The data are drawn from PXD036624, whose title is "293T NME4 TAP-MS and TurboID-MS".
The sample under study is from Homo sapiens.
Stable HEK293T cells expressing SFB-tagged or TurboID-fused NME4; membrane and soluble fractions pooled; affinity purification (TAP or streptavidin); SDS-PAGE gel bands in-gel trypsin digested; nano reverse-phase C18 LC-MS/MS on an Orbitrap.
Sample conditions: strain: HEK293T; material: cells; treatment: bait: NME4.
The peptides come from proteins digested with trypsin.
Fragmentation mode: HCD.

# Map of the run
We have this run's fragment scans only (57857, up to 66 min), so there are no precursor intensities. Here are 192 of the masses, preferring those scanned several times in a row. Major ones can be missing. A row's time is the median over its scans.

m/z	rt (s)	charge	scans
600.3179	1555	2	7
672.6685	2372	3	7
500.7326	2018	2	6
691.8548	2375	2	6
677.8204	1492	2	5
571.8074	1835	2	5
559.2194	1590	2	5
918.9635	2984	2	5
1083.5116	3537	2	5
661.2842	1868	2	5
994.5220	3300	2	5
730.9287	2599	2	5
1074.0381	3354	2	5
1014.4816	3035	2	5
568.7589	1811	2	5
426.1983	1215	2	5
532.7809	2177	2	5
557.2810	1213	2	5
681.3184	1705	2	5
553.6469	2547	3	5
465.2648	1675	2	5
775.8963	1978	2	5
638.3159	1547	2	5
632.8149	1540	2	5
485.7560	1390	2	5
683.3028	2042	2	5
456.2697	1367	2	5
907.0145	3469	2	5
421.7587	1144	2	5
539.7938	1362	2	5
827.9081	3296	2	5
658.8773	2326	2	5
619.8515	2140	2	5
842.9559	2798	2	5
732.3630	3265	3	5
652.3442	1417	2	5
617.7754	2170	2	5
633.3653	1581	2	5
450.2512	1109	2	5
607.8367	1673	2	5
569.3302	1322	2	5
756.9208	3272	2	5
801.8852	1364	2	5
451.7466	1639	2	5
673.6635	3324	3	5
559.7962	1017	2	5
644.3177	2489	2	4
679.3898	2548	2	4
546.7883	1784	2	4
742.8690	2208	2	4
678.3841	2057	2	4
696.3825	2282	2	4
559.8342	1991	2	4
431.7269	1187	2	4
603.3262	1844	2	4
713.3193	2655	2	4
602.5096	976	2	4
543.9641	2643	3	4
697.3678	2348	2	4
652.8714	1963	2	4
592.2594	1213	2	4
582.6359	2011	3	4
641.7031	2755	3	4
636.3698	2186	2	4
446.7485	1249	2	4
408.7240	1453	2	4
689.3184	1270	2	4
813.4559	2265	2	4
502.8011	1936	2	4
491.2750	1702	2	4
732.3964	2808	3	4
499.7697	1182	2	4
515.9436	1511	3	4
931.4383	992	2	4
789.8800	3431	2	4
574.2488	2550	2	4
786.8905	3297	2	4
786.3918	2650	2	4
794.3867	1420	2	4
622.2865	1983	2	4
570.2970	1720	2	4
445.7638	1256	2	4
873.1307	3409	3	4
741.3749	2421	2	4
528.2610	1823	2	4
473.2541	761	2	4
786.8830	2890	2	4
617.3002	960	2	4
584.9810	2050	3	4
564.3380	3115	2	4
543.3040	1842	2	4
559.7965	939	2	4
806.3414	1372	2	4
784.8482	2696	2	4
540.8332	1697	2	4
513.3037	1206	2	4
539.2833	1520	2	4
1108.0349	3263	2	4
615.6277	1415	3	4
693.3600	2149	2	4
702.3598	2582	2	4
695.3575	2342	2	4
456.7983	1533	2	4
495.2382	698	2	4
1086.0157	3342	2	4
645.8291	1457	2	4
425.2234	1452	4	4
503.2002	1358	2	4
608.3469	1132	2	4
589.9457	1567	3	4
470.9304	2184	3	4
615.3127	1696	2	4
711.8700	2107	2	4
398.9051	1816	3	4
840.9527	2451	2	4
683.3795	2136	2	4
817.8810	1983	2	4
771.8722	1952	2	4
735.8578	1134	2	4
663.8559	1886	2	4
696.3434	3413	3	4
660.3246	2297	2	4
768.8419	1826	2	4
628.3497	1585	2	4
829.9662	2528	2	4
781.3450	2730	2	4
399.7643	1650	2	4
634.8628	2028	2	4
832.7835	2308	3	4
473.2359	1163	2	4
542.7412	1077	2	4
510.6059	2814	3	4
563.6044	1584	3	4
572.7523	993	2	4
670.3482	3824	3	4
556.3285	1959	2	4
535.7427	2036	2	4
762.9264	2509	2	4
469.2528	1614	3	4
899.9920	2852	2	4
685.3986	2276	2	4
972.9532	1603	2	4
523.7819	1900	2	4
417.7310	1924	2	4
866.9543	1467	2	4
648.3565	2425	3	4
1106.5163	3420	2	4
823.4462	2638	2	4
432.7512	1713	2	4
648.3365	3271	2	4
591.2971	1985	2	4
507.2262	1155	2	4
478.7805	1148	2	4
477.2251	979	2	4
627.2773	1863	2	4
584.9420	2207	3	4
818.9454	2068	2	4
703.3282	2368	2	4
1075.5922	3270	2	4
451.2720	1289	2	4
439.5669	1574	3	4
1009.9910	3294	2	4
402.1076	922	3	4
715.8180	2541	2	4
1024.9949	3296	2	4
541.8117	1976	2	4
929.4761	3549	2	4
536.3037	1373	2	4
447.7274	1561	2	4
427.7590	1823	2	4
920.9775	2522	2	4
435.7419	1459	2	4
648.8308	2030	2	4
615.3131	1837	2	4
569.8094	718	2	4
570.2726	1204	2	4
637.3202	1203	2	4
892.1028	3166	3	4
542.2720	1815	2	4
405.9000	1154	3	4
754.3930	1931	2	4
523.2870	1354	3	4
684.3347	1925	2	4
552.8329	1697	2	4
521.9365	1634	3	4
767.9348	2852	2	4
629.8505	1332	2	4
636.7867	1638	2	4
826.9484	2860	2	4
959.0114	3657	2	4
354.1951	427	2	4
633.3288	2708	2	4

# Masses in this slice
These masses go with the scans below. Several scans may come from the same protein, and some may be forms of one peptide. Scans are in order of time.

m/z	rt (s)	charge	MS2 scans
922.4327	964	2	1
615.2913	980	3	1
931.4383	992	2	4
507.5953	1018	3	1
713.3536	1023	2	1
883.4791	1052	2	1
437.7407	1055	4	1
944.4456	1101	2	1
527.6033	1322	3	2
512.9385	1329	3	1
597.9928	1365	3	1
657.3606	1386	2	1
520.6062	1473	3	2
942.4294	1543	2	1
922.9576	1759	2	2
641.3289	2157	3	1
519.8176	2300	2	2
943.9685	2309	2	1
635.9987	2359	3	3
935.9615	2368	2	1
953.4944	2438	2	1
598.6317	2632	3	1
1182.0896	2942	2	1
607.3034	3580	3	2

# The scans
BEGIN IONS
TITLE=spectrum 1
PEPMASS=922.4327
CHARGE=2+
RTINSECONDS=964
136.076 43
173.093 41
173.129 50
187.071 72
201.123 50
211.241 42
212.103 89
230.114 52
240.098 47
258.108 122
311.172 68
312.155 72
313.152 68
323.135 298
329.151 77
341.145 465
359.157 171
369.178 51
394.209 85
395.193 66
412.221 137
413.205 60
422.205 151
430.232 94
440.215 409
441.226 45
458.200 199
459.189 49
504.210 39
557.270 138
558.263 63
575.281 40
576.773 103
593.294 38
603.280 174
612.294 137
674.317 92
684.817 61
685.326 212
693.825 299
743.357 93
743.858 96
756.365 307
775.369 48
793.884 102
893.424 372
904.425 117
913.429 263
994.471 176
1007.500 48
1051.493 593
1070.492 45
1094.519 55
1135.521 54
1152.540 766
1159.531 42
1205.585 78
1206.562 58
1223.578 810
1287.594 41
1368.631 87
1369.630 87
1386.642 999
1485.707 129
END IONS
First choice: EGATVYATGTHAQVED[Dehydrated]GR (0.80) or EGATVYATGTHAQVE[Dehydrated]DGR (0.05)
The peaks do not settle the modification site.
Identified fragments for the first candidate: y4 (458.200), y5 +V (557.270), y6 +Q (685.326), y7 +A (756.365), y8 +H (893.424), y9 +T (994.471), y10 +G (1051.493), y11 +T (1152.540), y11++ (576.773), y12 +A (1223.578), y12++ (612.294), y14 +VY (1485.707), y14++ (743.357), y15++ +T (793.884), b2 +EG (187.071), b3 +A (258.108), b4 +T (359.157), b12 (1159.531), b13 +Q (1287.594), y11-NH3 (1135.521), y12-NH3 (1206.562), y13-H2O++ (684.817), b3-H2O (240.098), b4-H2O (341.145), b5-H2O (440.215), b6-H2O (603.280), b7-H2O (674.317), b8-H2O (775.369), b11-H2O (1070.492), b14-NH3 (1369.630), a3 (230.114), parent-H2O++ (913.429), internal-AT (173.093), internal-TV-CO (173.129), internal-TV (201.123), imm. Y (136.076), y14++ 13C (743.858)

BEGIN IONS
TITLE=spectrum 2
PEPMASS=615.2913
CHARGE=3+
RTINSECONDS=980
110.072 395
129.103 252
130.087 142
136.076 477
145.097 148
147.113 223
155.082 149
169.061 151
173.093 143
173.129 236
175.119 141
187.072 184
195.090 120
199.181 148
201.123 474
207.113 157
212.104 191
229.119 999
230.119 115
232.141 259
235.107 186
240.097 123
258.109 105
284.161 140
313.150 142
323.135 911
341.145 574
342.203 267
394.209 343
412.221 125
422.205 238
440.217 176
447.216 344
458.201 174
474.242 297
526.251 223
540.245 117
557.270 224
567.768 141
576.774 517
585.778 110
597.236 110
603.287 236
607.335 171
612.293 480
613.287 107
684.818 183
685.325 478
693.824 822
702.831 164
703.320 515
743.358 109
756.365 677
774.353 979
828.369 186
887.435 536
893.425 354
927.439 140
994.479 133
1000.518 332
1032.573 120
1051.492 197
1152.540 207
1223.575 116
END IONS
First choice: no reliable match

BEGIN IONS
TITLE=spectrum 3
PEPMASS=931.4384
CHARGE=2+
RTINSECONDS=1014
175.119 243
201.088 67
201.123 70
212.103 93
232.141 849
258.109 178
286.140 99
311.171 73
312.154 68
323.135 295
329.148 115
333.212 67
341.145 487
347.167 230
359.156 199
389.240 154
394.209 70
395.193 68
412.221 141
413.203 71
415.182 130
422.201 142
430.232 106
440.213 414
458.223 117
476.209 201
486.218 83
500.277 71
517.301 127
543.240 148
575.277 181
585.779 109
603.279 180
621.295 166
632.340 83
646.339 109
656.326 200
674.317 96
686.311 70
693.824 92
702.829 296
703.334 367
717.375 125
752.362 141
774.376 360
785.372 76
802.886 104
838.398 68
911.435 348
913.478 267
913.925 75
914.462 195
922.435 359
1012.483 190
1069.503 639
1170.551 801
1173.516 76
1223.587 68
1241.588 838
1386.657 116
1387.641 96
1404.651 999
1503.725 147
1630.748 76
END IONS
First choice: EGATVYATGTHAQVEDGR (0.99)
Identified fragments: y1 +R (175.119), y2 +G (232.141), y3 +D (347.167), y4 +E (476.209), y5 +V (575.277), y6 +Q (703.334), y7 +A (774.376), y8 +H (911.435), y9 +T (1012.483), y10 +G (1069.503), y11 +T (1170.551), y11++ (585.779), y12 +A (1241.588), y13 +Y (1404.651), y13++ (702.829), y14 +V (1503.725), y14++ (752.362), y15++ +T (802.886), y16++ +A (838.398), b3 +EGA (258.109), b4 +T (359.156), b5 +V (458.223), b6 +Y (621.295), b14 (1386.657), b16 +ED (1630.748), y6-NH3 (686.311), y12-H2O (1223.587), b4-H2O (341.145), b5-H2O (440.213), b6-H2O (603.279), b7-H2O (674.317), a5 (430.232), parent-H2O++ (922.435), internal-TV (201.123)

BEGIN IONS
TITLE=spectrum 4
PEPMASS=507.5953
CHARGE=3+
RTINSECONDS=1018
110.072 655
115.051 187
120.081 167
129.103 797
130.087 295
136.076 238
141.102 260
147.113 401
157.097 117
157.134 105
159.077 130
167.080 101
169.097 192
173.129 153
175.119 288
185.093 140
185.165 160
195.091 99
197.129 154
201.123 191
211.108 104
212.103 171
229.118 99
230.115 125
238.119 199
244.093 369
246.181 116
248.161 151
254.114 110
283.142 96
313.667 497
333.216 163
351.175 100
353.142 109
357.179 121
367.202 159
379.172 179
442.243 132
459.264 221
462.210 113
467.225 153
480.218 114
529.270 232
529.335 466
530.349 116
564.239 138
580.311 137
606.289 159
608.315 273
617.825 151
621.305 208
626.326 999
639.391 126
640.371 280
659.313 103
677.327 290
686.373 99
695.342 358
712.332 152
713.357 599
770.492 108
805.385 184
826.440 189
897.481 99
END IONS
First choice: LD[Dehydrated]SPAGTALSPSGHTK (0.35) or LDS[Dehydrated]PAGTALSPSGHTK (0.25) or LDSPAGT[Dehydrated]ALSPSGHTK (0.25)
The peaks do not settle the modification site.
Identified fragments for the first candidate: y1 +K (147.113), y2 +T (248.161), y4 +GH (442.243), y5 +S (529.270), y6 +P (626.326), y6++ (313.667), y7 +S (713.357), y7++ (357.179), y8 +L (826.440), y9 +A (897.481), b2 +LD[Dehydrated] (211.108), b8 (695.342), y1-H2O (129.103), y1-NH3 (130.087), y6-H2O (608.315), b7-H2O (606.289), b8-H2O (677.327), internal-PA-CO (141.102), internal-SP-CO (157.097), internal-GT (159.077), internal-PA (169.097), internal-LS-CO (173.129), internal-SP (185.093), internal-LS (201.123), internal-AGT-H2O (212.103), internal-AGT (230.115), internal-PSGH (379.172), internal-PSGHT (480.218), imm. H (110.072)

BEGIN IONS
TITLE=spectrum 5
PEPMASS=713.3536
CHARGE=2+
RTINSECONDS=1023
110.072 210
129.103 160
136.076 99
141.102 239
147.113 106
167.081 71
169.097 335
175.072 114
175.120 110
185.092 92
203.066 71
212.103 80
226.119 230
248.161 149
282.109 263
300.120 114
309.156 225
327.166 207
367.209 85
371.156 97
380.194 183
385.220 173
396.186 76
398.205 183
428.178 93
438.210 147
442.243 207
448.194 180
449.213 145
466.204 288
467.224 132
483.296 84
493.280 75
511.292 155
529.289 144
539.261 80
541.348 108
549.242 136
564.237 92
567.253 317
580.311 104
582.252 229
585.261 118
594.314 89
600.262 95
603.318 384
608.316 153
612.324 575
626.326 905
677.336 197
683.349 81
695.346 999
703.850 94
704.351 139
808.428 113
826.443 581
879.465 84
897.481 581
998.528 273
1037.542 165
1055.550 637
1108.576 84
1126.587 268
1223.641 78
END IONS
First choice: DSPAGTALSPSGHTK (0.99)
Identified fragments: y1 +K (147.113), y2 +T (248.161), y3 +H (385.220), y4 +G (442.243), y6 +PS (626.326), y8 +LS (826.443), y9 +A (897.481), y10 +T (998.528), y11 +G (1055.550), y12 +A (1126.587), y13 +P (1223.641), y13++ (612.324), b2 +DS (203.066), b3 +P (300.120), b4 +A (371.156), b5 +G (428.178), b7 +TA (600.262), y1-H2O (129.103), y3-H2O (367.209), y6-H2O (608.316), y8-H2O (808.428), y9-H2O (879.465), y11-H2O (1037.542), y12-H2O (1108.576), y13-H2O++ (603.318), b3-H2O (282.109), b7-H2O (582.252), a2 (175.072), parent-H2O++ (704.351), internal-PA-CO (141.102), internal-SP-H2O (167.081), internal-PA (169.097), internal-SP (185.092), internal-PAG (226.119), internal-PAGT (327.166), internal-PAGTA (398.205), imm. H (110.072)

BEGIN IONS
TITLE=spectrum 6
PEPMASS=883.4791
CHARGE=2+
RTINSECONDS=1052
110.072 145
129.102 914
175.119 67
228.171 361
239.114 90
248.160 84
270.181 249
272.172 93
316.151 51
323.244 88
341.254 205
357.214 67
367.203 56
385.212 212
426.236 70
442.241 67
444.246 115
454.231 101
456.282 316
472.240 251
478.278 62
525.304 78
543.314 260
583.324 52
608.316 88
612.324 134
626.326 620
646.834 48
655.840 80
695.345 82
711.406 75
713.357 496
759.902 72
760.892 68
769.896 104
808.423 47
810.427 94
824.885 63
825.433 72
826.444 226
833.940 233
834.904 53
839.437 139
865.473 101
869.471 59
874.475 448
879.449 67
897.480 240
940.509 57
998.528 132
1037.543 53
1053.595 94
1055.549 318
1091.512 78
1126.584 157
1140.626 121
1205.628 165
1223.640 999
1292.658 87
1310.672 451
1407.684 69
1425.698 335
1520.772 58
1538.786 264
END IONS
Against scan 5, this peptide measures about 340.25 Da heavier. The peaks in common include scan 5's y6, y8, y9, y10, y11, y12, y13 and y13++. Shifted by that mass: that scan's b2 to 543.314 (b5 here), b4 to 711.406 (b7 here), b7 to 940.509 (b10 here).
First choice: VKLDSPAGTALSPSGHTK (0.99)
Identified fragments: y2 +TK (248.160), y4 +GH (442.241), y6 +PS (626.326), y7 +S (713.357), y8 +L (826.444), y9 +A (897.480), y10 +T (998.528), y11 +G (1055.549), y12 +A (1126.584), y13 +P (1223.640), y13++ (612.324), y14 +S (1310.672), y14++ (655.840), y15 +D (1425.698), y16 +L (1538.786), y16++ (769.896), y17++ +K (833.940), b2 +VK (228.171), b3 +L (341.254), b4 +D (456.282), b5 +S (543.314), b7 +PA (711.406), b9 +GT (869.471), b10 +A (940.509), b11 +L (1053.595), b12 +S (1140.626), b16++ (759.902), b17++ +T (810.427), y1-H2O (129.102), y6-H2O (608.316), y7-H2O (695.345), y11-H2O (1037.543), y13-H2O (1205.628), y14-H2O (1292.658), y14-H2O++ (646.834), y15-H2O (1407.684), y16-H2O (1520.772), y16-H2O++ (760.892), y17-NH3++ (825.433), b3-H2O (323.244), b5-H2O (525.304), b9-H2O++ (426.236), parent-H2O++ (874.475), internal-HT (239.114), internal-LDS (316.151), internal-KLD (357.214), internal-LSPS (385.212), internal-KLDS (444.246), imm. H (110.072)

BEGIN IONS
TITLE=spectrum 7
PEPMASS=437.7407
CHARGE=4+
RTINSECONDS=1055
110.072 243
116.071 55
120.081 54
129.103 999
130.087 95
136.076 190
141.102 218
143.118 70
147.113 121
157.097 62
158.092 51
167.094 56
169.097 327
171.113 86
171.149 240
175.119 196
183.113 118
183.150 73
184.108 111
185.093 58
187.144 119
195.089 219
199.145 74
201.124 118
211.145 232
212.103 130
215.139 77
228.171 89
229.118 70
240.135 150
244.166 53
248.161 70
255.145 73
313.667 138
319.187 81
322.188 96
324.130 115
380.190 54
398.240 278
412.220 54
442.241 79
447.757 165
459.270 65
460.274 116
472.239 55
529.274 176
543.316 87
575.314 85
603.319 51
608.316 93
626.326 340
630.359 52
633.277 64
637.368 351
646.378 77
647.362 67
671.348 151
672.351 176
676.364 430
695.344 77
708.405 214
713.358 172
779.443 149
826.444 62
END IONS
Compared with scan 6, this peptide measures about 18.01 Da lighter. Shared peaks include that scan's b2, b5, y2, y4, y6, y7 and y8. Shifted by that mass, divided by the ion's charge: that scan's y13++ to 603.319.
First choice: VKLDSPAGT[Dehydrated]ALSPSGHTK (0.80)
Identified fragments: y1 +K (147.113), y2 +T (248.161), y4 +GH (442.241), y5 +S (529.274), y6 +P (626.326), y6++ (313.667), y7 +S (713.358), y8 +L (826.444), y13++ (603.319), b2 +VK (228.171), b5 +LDS (543.316), y1-H2O (129.103), y1-NH3 (130.087), y2-NH3++ (116.071), y3-H2O++ (184.108), y6-H2O (608.316), y7-H2O (695.344), b2-NH3 (211.145), internal-AGT[Dehydrated] (212.103), imm. H (110.072)

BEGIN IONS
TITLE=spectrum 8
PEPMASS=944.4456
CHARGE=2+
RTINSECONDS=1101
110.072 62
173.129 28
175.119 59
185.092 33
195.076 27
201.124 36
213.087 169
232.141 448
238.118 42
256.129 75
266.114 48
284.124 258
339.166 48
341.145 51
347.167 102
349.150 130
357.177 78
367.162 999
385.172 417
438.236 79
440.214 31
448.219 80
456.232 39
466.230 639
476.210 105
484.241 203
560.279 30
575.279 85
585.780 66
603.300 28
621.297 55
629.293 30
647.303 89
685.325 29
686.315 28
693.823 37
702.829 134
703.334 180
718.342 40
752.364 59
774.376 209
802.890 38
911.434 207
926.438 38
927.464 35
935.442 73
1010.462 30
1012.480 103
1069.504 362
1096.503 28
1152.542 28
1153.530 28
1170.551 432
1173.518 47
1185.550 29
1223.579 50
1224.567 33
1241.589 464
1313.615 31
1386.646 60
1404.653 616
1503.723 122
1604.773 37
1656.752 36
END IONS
Relative to scan 3, the neutral mass is about 26.01 Da heavier. Recurring here: that scan's y11, y11++, y12, y13, y13++, y14, y14++ and y15++. Shifted by that mass: that scan's b3 to 284.124, b4 to 385.172, b5 to 484.241, b6 to 647.303, b16 to 1656.752.
First choice: [Delta:H(2)C(2)]-EGATVYATGTHAQVEDGR (0.90)
Identified fragments: y1 +R (175.119), y2 +G (232.141), y3 +D (347.167), y4 +E (476.210), y5 +V (575.279), y6 +Q (703.334), y7 +A (774.376), y8 +H (911.434), y9 +T (1012.480), y10 +G (1069.504), y11 +T (1170.551), y11++ (585.780), y12 +A (1241.589), y12++ (621.297), y13 +Y (1404.653), y13++ (702.829), y14 +V (1503.723), y14++ (752.364), y15 +T (1604.773), y15++ (802.890), b2 +[Delta:H(2)C(2)]-EG (213.087), b3 +A (284.124), b4 +T (385.172), b5 +V (484.241), b6 +Y (647.303), b7 +A (718.342), b12 (1185.550), b13 +Q (1313.615), b16 +VED (1656.752), y6-H2O (685.325), y6-NH3 (686.315), y11-H2O (1152.542), y11-NH3 (1153.530), y12-H2O (1223.579), y12-NH3 (1224.567), y13-H2O (1386.646), y13-H2O++ (693.823), b2-H2O (195.076), b3-H2O (266.114), b4-H2O (367.162), b5-H2O (466.230), b6-H2O (629.293), b11-H2O (1096.503), a2 (185.092), a3 (256.129), a4 (357.177), parent-H2O++ (935.442), internal-TV-CO (173.129), internal-TV (201.124), imm. H (110.072)

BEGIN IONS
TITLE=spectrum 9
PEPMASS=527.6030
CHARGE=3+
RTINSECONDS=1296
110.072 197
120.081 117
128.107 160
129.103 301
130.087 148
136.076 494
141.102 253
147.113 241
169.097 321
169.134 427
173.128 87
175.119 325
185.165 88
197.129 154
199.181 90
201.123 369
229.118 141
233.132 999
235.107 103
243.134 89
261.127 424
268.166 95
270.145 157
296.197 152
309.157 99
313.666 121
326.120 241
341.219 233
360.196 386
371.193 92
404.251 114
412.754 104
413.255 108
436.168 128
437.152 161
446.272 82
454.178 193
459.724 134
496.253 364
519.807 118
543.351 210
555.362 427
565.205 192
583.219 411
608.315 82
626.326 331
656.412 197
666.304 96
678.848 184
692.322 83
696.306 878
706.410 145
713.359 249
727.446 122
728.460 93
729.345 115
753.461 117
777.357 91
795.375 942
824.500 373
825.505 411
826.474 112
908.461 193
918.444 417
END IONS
First choice: unassigned

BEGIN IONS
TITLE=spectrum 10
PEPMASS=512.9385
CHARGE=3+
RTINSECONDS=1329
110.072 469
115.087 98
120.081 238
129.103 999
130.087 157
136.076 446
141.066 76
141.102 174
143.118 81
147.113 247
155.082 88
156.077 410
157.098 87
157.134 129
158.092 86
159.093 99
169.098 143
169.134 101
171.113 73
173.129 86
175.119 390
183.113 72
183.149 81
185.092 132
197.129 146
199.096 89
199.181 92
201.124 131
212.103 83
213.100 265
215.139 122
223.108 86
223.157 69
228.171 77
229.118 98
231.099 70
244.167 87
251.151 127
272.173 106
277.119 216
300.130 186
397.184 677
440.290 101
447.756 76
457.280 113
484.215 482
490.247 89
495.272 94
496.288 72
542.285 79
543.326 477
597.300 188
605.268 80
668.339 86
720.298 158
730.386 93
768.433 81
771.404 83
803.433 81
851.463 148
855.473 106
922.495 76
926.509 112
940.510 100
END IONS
Compared with scan 6, the neutral mass is about 229.15 Da lighter. Shared peaks include scan 6's b2 and b10. Shifted by that mass: scan 6's y6 to 397.184 (y4 here), y7 to 484.215 (y5 here), y8 to 597.300 (y6 here), y9 to 668.339 (y7 here).
First choice: VKLDSPAGTALSPSGH (0.98)
Identified fragments: y1 +H (156.077), y2 +G (213.100), y3 +S (300.130), y4 +P (397.184), y4++ (199.096), y5 +S (484.215), y6 +L (597.300), y7 +A (668.339), b2 +VK (228.171), b8 (768.433), b10 +TA (940.510), b9-H2O (851.463), b10-H2O (922.495), imm. H (110.072)

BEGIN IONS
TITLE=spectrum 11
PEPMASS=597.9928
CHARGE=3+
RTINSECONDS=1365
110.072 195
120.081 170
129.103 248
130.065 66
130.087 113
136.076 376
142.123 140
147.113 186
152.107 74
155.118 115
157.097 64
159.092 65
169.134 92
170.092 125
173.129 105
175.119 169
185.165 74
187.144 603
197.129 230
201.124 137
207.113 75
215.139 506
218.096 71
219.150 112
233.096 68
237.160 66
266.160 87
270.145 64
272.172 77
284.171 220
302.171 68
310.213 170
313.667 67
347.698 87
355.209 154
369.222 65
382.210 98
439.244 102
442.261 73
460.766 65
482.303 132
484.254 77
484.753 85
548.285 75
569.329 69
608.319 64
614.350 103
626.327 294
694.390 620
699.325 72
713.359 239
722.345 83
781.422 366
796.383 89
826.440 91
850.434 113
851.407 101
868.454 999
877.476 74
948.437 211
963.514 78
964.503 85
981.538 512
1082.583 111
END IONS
First choice: [Delta:H(2)C(2)]-VKLDSPAGTALSPSGHTK (0.35)
Identified fragments: y1 +K (147.113), y6 (626.327), y6++ (313.667), y7 +S (713.359), y8 +L (826.440), b4 (482.303), b5 +S (569.329), y1-H2O (129.103), y1-NH3 (130.087), y6-H2O (608.319), b2-NH3 (237.160), b9-H2O (877.476), b9-H2O++ (439.244), imm. H (110.072)

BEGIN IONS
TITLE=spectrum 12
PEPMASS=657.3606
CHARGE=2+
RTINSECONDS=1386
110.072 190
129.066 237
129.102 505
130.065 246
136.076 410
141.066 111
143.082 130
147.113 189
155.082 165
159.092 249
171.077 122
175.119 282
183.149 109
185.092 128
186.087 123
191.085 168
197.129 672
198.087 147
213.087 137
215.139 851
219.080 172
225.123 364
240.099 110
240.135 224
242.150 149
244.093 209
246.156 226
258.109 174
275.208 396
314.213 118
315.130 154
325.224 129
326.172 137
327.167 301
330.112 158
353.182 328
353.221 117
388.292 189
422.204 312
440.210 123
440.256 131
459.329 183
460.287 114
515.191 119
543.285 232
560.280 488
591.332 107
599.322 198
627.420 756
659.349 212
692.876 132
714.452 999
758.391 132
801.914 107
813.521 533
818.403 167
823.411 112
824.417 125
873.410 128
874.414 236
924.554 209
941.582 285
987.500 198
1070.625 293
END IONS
First choice: DQEQVSPAAIKK (0.99)
Identified fragments: y1 +K (147.113), y2 +K (275.208), y3 +I (388.292), y4 +A (459.329), y6 +PA (627.420), y6++ (314.213), y7 +S (714.452), y8 +V (813.521), y9 +Q (941.582), y10 +E (1070.625), b2 +DQ (244.093), y1-H2O (129.102), y9-NH3 (924.554), y11-NH3++ (591.332), internal-PAA (240.135), internal-SPAA (327.167), internal-PAAI (353.221)

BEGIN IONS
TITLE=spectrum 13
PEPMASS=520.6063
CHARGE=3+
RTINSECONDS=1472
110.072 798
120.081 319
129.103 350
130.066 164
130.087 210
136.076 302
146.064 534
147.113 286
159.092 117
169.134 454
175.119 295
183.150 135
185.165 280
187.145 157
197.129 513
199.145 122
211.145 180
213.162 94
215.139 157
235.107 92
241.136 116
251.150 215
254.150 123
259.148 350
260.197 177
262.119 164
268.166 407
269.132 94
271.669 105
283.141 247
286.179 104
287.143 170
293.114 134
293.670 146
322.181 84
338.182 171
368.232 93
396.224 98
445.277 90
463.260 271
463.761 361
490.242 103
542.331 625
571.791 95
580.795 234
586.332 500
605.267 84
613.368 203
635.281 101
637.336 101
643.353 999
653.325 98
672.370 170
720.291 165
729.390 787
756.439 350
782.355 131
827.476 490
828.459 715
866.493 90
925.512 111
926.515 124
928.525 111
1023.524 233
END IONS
First choice: [Delta:H(2)C(2)]-M[Oxidation]LLHSEQHPGQLK (0.75)
Identified fragments: y1 +K (147.113), y2 +L (260.197), y4 +GQ (445.277), y5 +P (542.331), y5++ (271.669), y9 (1023.524), y10++ +H (580.795), y11++ +L (637.336), b2 +[Delta:H(2)C(2)]-M[Oxidation]L (287.143), y1-H2O (129.103), y1-NH3 (130.087), y10-H2O++ (571.791), b2-H2O (269.132), a1 (146.064), a2 (259.148), internal-PGQ (283.141), internal-LHS (338.182), internal-PGQL (396.224), imm. H (110.072)

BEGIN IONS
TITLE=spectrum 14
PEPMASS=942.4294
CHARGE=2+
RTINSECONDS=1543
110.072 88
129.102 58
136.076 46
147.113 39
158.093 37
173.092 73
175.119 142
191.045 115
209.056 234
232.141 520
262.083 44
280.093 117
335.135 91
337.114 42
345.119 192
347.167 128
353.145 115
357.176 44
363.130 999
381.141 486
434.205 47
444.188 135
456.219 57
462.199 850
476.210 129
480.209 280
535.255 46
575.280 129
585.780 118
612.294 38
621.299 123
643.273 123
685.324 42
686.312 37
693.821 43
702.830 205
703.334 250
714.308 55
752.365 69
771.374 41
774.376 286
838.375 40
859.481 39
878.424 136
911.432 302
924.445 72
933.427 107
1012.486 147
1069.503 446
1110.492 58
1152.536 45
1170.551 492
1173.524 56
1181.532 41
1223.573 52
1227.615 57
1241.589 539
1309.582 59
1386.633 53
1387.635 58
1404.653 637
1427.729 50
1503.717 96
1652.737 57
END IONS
Compared with scan 3, the neutral mass is about 21.98 Da heavier. Shared peaks include that scan's y10, y11, y11++, y12, y13, y13++, y14 and y14++. Moved by the same mass: scan 3's b3 to 280.093, b4 to 381.141, b5 to 480.209, b6 to 643.273.
First choice: EGATVYATGTHAQVEDGR with a sodium ion in place of a proton (+21.982 Da); the site is not settled (0.90)
Identified fragments: y1 +R (175.119), y2 +G (232.141), y3 +D (347.167), y4 +E (476.210), y5 +V (575.280), y6 +Q (703.334), y7 +A (774.376), y8 +H (911.432), y9 +T (1012.486), y10 +G (1069.503), y10++ (535.255), y11 +T (1170.551), y11++ (585.780), y12 +A (1241.589), y12++ (621.299), y13 +Y (1404.653), y13++ (702.830), y14 +V (1503.717), y14++ (752.365), b2 +E[Cation:Na]G (209.056), b3 +A (280.093), b4 +T (381.141), b5 +V (480.209), b6 +Y (643.273), b7 +A (714.308), b11 (1110.492), b12 +A (1181.532), b13 +Q (1309.582), y1-NH3 (158.093), y6-H2O (685.324), y6-NH3 (686.312), y11-H2O (1152.536), y12-H2O (1223.573), y12-H2O++ (612.294), y13-H2O (1386.633), y13-NH3 (1387.635), y13-H2O++ (693.821), b2-H2O (191.045), b3-H2O (262.083), b4-H2O (363.130), b5-H2O (462.199), a4 (353.145), parent-H2O++ (933.427), internal-AT (173.092), internal-QVE (357.176), imm. H (110.072), imm. Y (136.076)

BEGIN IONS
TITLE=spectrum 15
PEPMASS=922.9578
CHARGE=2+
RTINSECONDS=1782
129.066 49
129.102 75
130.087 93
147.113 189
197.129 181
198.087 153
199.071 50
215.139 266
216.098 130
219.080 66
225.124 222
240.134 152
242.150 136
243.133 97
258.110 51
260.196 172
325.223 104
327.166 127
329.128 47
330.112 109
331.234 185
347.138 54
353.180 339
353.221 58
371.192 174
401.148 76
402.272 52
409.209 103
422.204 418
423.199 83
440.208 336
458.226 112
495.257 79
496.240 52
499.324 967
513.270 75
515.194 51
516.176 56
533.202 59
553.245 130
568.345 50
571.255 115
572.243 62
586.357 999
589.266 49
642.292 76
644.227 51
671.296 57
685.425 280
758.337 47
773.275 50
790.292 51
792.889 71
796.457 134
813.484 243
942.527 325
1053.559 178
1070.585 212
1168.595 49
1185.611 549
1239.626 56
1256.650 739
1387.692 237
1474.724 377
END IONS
First choice: ELQSMADQEQVSPAAIK (0.99)
Identified fragments: y1 +K (147.113), y2 +I (260.196), y3 +A (331.234), y4 +A (402.272), y5 +P (499.324), y6 +S (586.357), y7 +V (685.425), y8 +Q (813.484), y9 +E (942.527), y10 +Q (1070.585), y11 +D (1185.611), y12 +A (1256.650), y13 +M (1387.692), y14 +S (1474.724), b2 +EL (243.133), b3 +Q (371.192), b4 +S (458.226), b5 +M (589.266), y1-H2O (129.102), y1-NH3 (130.087), y6-H2O (568.345), y8-NH3 (796.457), y10-NH3 (1053.559), y11-NH3 (1168.595), y12-NH3 (1239.626), y15-H2O++ (792.889), b2-H2O (225.124), b3-H2O (353.180), b5-H2O (571.255), b5-NH3 (572.243), b6-H2O (642.292), a2 (215.139), internal-QS-H2O (198.087), internal-QS (216.098), internal-SM (219.080), internal-PAA (240.134), internal-LQ (242.150), internal-QE (258.110), internal-SPAA (327.166), internal-QSM-H2O (329.128), internal-QSM (347.138), internal-PAAI (353.221)

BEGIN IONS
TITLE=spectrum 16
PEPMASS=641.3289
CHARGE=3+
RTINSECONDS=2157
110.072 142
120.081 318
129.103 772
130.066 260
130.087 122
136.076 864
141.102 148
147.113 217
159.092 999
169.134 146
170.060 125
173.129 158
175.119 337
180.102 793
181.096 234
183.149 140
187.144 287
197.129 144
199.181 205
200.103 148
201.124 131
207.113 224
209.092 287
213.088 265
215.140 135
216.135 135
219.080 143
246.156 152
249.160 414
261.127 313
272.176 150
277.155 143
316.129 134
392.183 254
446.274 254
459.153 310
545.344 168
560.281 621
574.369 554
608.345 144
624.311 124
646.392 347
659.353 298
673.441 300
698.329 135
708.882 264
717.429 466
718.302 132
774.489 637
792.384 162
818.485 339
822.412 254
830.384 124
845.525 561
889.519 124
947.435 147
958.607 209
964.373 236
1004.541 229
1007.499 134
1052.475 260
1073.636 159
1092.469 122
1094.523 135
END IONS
First choice: IM[Oxidation]ASSPDMDLATVSALRK (0.99)
Identified fragments: y1 +K (147.113), y5 (574.369), y6 +V (673.441), y7 +T (774.489), y8 +A (845.525), y9 +L (958.607), y10 +D (1073.636), y13++ +PDM (708.882), b2 +IM[Oxidation] (261.127), b7 (718.302), b9 +MD (964.373), y1-H2O (129.103), y1-NH3 (130.087), y16-H2O++ (822.412), b2-CH4SO (197.129), internal-PDMD (459.153)

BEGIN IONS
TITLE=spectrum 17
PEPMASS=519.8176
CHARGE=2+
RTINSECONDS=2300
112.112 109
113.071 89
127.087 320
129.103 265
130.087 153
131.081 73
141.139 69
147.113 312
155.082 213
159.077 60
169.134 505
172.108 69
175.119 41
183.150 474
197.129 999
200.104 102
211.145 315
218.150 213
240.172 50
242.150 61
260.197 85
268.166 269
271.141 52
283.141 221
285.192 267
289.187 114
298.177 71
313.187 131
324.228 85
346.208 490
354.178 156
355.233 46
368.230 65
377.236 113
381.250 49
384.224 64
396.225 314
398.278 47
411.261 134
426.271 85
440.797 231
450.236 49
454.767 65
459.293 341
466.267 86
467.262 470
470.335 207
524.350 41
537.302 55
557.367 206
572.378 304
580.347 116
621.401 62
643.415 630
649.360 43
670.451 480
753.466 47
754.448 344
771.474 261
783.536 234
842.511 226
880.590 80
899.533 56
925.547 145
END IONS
First choice: [Delta:H(2)C(2)]-LGAQALLGAAK (0.90)
Identified fragments: y1 +K (147.113), y2 +A (218.150), y3 +A (289.187), y4 +G (346.208), y5 +L (459.293), y6 +L (572.378), y7 +A (643.415), y8 +Q (771.474), y9 +A (842.511), y10 +G (899.533), b2 +[Delta:H(2)C(2)]-LG (197.129), b3 +A (268.166), b4 +Q (396.225), b5 +A (467.262), b6 +L (580.347), y1-H2O (129.103), y1-NH3 (130.087), y8-NH3 (754.448), b5-NH3 (450.236), a1 (112.112), a2 (169.134), a3 (240.172), a4 (368.230), internal-AQ-CO (172.108), internal-AQ (200.104), internal-LGA (242.150), internal-AQA (271.141), internal-QAL (313.187), internal-ALLG (355.233), internal-AQAL (384.224), internal-QALL (426.271)

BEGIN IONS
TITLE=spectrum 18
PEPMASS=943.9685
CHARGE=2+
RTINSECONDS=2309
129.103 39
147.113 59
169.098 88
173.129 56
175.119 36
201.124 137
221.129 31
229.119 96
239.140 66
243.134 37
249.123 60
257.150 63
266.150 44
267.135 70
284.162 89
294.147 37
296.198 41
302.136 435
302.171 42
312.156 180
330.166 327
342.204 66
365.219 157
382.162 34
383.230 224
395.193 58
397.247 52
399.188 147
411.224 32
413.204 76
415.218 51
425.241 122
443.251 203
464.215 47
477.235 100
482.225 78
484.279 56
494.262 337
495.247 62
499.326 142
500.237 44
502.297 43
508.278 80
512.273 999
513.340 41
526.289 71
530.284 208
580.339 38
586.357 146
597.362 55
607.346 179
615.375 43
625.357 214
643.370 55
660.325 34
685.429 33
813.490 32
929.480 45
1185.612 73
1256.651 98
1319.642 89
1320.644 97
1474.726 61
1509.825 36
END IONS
First choice: [Acetyl]-ELQSMADQEQVSPAAIK (0.35)
Identified fragments: y1 +K (147.113), y5 (499.326), y6 +S (586.357), y7 +V (685.429), y8 +Q (813.490), y11 +DQE (1185.612), y12 +A (1256.651), y14 +SM (1474.726), b3 +[Acetyl]-ELQ (413.204), b4 +S (500.237), y1-H2O (129.103), b2-H2O (267.135), b3-H2O (395.193), b4-H2O (482.225), a2 (257.150)

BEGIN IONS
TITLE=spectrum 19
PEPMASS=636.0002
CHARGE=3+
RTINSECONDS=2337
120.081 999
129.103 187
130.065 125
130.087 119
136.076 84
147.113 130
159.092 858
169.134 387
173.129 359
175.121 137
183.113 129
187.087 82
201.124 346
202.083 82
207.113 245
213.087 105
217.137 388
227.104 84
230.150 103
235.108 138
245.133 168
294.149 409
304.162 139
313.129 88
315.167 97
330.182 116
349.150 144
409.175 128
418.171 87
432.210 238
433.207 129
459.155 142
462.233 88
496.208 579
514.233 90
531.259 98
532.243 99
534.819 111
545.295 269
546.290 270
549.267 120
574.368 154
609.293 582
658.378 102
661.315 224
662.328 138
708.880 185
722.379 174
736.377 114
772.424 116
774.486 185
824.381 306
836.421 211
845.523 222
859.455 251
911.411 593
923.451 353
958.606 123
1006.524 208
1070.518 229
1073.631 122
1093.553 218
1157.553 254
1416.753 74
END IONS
Against scan 16, this peptide measures about 15.99 Da lighter. The peaks in common include scan 16's y1, y5, y7, y8, y9, y10 and y13++.
First choice: IMASSPDMDLATVSALRK (0.90)
Identified fragments: y1 +K (147.113), y5 (574.368), y7 +TV (774.486), y8 +A (845.523), y9 +L (958.606), y10 +D (1073.631), y13 +PDM (1416.753), y13++ (708.880), b2 +IM (245.133), y1-H2O (129.103), y1-NH3 (130.087), a2 (217.137)
Apparently also in the isolation window: ISFSNIISDM[Oxidation]K (2+), giving b2 (201.124), y2 (294.149), y3 (409.175), y4 (496.208), b5 (549.267), y5 (609.293), y6 (722.379), y7 (836.421), y8 (923.451), y9 (1070.518), y10 (1157.553)

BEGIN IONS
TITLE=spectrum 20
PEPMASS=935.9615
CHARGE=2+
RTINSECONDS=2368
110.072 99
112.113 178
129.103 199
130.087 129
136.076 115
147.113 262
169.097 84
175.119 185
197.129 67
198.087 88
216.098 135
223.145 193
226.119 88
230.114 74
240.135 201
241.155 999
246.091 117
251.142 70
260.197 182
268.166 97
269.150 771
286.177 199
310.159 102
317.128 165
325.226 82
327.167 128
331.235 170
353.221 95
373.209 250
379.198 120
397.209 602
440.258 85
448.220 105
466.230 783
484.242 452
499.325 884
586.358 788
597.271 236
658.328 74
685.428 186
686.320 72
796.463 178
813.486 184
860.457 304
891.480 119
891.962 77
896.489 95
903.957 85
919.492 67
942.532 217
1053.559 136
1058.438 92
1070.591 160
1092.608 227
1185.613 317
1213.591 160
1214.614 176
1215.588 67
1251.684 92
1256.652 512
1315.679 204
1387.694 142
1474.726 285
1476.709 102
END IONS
Against scan 15, the neutral mass is about 26.01 Da heavier. The peaks in common include that scan's y7, y8, y9, y10, y11, y12, y13 and y14. Shifted by that mass: scan 15's b3 to 397.209, b4 to 484.242.
First choice: [Delta:H(2)C(2)]-ELQSMADQEQVSPAAIK (0.90)
Identified fragments: y1 +K (147.113), y2 +I (260.197), y3 +A (331.235), y5 +PA (499.325), y6 +S (586.358), y7 +V (685.428), y8 +Q (813.486), y9 +E (942.532), y10 +Q (1070.591), y11 +D (1185.613), y12 +A (1256.652), y13 +M (1387.694), y14 +S (1474.726), b2 +[Delta:H(2)C(2)]-EL (269.150), b3 +Q (397.209), b4 +S (484.242), b6 +MA (686.320), y1-H2O (129.103), y1-NH3 (130.087), y8-NH3 (796.463), y10-NH3 (1053.559), b2-H2O (251.142), b3-H2O (379.198), b4-H2O (466.230), b5-H2O (597.271), a2 (241.155), a6 (658.328), internal-PA (169.097), internal-QS-H2O (198.087), internal-QS (216.098), internal-PAA (240.135), internal-SPAA (327.167), internal-PAAI (353.221)

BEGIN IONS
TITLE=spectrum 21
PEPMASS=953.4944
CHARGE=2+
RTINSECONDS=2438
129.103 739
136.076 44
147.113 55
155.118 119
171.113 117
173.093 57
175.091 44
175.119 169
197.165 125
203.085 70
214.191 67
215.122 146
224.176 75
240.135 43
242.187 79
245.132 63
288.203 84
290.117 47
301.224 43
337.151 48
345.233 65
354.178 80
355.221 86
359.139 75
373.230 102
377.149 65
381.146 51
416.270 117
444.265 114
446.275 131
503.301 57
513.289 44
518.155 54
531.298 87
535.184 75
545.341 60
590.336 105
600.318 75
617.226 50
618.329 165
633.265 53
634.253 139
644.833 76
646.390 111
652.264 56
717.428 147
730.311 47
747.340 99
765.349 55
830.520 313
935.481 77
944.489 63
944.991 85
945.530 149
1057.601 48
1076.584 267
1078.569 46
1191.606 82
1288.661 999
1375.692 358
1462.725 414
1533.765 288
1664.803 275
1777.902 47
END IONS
First choice: KIMASSPDMDLATVSALR (0.99)
Identified fragments: y1 +R (175.119), y2 +L (288.203), y4 +SA (446.275), y5 +V (545.341), y6 +T (646.390), y7 +A (717.428), y9 +DL (945.530), y10 +M (1076.584), y11 +D (1191.606), y12 +P (1288.661), y12++ (644.833), y13 +S (1375.692), y14 +S (1462.725), y15 +A (1533.765), y16 +M (1664.803), y17 +I (1777.902), b2 +KI (242.187), b3 +M (373.230), b4 +A (444.265), b5 +S (531.298), b6 +S (618.329), b2-H2O (224.176), b3-H2O (355.221), b5-H2O (513.289), b6-H2O (600.318), a2 (214.191), a3 (345.233), a4 (416.270), a5 (503.301), a6 (590.336), parent-H2O++ (944.489), parent-NH3++ (944.991), internal-AT (173.093), internal-MA-CO (175.091), internal-MA (203.085), internal-IM (245.132), internal-MAS (290.117), internal-MASS (377.149)

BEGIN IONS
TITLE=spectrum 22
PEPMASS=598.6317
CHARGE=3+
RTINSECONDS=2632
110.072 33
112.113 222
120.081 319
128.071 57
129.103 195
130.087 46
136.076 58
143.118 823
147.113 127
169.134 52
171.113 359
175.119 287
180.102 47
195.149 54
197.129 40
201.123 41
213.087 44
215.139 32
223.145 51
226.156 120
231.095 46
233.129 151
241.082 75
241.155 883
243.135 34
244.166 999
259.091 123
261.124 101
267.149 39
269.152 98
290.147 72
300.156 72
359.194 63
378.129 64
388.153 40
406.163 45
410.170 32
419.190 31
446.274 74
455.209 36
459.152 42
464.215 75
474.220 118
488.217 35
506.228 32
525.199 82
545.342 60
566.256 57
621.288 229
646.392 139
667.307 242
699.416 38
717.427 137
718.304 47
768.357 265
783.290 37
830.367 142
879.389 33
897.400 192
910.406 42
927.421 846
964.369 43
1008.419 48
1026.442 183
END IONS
Compared with scan 16, this peptide measures about 128.09 Da lighter. Shared peaks include that scan's b2, b7 and b9. Shifted by that mass: that scan's y5 to 446.274 (y4 here), y6 to 545.342 (y5 here), y7 to 646.392 (y6 here), y8 to 717.427 (y7 here).
First choice: IM[Oxidation]ASSPDMDLATVSALR (0.90)
Identified fragments: y1 +R (175.119), y4 +SAL (446.274), y5 +V (545.342), y6 +T (646.392), y7 +A (717.427), b2 +IM[Oxidation] (261.124), b4 +AS (419.190), b5 +S (506.228), b7 +PD (718.304), b9 +MD (964.369), y7-H2O (699.416), b2-CH4SO (197.129), b5-H2O (488.217), a2 (233.129)

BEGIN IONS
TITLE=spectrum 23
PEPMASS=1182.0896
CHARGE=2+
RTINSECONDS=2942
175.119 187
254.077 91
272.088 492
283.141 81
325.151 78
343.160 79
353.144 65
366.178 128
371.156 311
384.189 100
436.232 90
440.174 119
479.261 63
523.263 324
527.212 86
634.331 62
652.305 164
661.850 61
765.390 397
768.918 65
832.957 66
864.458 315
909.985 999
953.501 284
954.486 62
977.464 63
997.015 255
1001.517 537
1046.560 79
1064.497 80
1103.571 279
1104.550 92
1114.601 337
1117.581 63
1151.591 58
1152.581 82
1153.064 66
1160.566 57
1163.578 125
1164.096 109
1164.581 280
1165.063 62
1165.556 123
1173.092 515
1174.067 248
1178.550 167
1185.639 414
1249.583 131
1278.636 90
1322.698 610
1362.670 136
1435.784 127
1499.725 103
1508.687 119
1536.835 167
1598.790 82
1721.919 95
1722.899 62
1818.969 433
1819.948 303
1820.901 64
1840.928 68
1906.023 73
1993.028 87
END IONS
First choice: [Acetyl]-DNVSSPGGATIHALHVLESGGFR (0.75)
Identified fragments: y1 +R (175.119), y4 +GGF (436.232), y5 +S (523.263), y6 +E (652.305), y7 +L (765.390), y8 +V (864.458), y9 +H (1001.517), y10 +L (1114.601), y11 +A (1185.639), y12 +H (1322.698), y12++ (661.850), y13 +I (1435.784), y14 +T (1536.835), y14++ (768.918), y17 +GGA (1721.919), y18 +P (1818.969), y18++ (909.985), y19++ +S (953.501), y20 +S (1993.028), y20++ (997.015), y21++ +V (1046.560), y22++ +N (1103.571), b2 +[Acetyl]-DN (272.088), b3 +V (371.156), b12 (1178.550), b13 +A (1249.583), b14 +L (1362.670), b15 +H (1499.725), b16 +V (1598.790), b18 +LE (1840.928), b2-H2O (254.077), b3-H2O (353.144), b4-H2O (440.174), b5-H2O (527.212), a3 (343.160), parent-H2O++ (1173.092), internal-PGGA (283.141), internal-PGGAT (384.189), internal-HVLE (479.261)

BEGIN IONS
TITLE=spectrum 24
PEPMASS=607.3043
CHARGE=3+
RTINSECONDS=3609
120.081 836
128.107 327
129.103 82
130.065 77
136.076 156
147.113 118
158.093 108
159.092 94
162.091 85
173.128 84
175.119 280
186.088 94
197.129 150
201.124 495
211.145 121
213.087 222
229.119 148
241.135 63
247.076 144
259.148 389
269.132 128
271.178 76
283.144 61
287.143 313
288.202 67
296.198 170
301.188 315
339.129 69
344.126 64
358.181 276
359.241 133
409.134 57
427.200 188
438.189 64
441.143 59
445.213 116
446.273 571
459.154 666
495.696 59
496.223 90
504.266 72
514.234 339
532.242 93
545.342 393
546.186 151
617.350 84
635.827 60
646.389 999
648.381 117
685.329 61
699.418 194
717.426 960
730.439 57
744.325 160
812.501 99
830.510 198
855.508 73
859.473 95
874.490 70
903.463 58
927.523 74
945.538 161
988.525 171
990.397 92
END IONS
Relative to scan 22, the neutral mass is about 26.02 Da heavier. Shared peaks include that scan's y1, y4, y5, y6 and y7. Shifted by that mass: scan 22's b2 to 287.143, b4 to 445.213, b5 to 532.242, b7 to 744.325, b9 to 990.397.
First choice: [Acetyl]-IMASSPDMDLATVSALR (0.80)
Identified fragments: y1 +R (175.119), y2 +L (288.202), y3 +A (359.241), y4 +S (446.273), y5 +V (545.342), y6 +T (646.389), y7 +A (717.426), y8 +L (830.510), y9 +D (945.538), b2 +[Acetyl]-IM (287.143), b3 +A (358.181), b4 +S (445.213), b5 +S (532.242), b7 +PD (744.325), b9 +MD (990.397), y1-NH3 (158.093), y2-NH3 (271.178), y7-H2O (699.418), y8-H2O (812.501), y9-H2O (927.523), y12-H2O++ (635.827), b2-H2O (269.132), b4-H2O (427.200), b5-H2O (514.234), a1 (128.107), a2 (259.148), internal-TV-CO (173.128), internal-TV (201.124), internal-PD (213.087), internal-DL (229.119), internal-DM (247.076), internal-PDM (344.126), internal-PDMD (459.154)

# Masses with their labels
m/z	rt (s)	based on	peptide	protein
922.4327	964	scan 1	EGATVYATGTHAQVED[Dehydrated]GR (site uncertain)	PYCR1
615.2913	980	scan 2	no label	-
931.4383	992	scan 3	EGATVYATGTHAQVEDGR	PYCR1
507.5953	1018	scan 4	LD[Dehydrated]SPAGTALSPSGHTK (site uncertain)	PYCR1
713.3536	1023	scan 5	DSPAGTALSPSGHTK	PYCR1
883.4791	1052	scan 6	VKLDSPAGTALSPSGHTK	PYCR1
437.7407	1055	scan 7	VKLDSPAGT[Dehydrated]ALSPSGHTK (uncertain)	PYCR1, if the peptide is right
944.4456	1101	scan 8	[Delta:H(2)C(2)]-EGATVYATGTHAQVEDGR	PYCR1
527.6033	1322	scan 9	no label	-
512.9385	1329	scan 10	VKLDSPAGTALSPSGH	PYCR1
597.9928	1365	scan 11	[Delta:H(2)C(2)]-VKLDSPAGTALSPSGHTK (only a guess)	PYCR1, if the peptide is right
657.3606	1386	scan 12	DQEQVSPAAIKK	PYCR1
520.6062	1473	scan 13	[Delta:H(2)C(2)]-M[Oxidation]LLHSEQHPGQLK (uncertain)	PYCR1, if the peptide is right
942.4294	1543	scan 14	EGATVYATGTHAQVEDGR + a sodium ion in place of a proton (+21.982 Da) (site open)	PYCR1
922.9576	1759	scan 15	ELQSMADQEQVSPAAIK	PYCR1
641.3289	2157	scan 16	IM[Oxidation]ASSPDMDLATVSALRK	PYCR1
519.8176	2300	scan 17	[Delta:H(2)C(2)]-LGAQALLGAAK	PYCR1 (or a close relative)
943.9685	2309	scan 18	[Acetyl]-ELQSMADQEQVSPAAIK (only a guess)	PYCR1, if the peptide is right
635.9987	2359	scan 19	IMASSPDMDLATVSALRK	PYCR1
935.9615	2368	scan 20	[Delta:H(2)C(2)]-ELQSMADQEQVSPAAIK	PYCR1
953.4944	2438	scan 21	KIMASSPDMDLATVSALR	PYCR1
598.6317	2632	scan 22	IM[Oxidation]ASSPDMDLATVSALR	PYCR1
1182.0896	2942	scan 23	[Acetyl]-DNVSSPGGATIHALHVLESGGFR (uncertain)	PYCR1, if the peptide is right
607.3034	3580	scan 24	[Acetyl]-IMASSPDMDLATVSALR (uncertain)	PYCR1, if the peptide is right

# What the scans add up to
- Scans 1, 3, 4, 5, 6, 8, 10, 12, 14, 15, 16, 17, 19, 20, 21 and 22: 11 peptides of Pyrroline-5-carboxylate reductase 1, mitochondrial (PYCR1, P32322). These scans cover residues 29-47, 130-147, 205-215, 267-284 and 290-307 of its 319 residues. 1 of the peptides could also come from a close relative. Scans 7, 11, 13, 18, 23 and 24 may belong here too.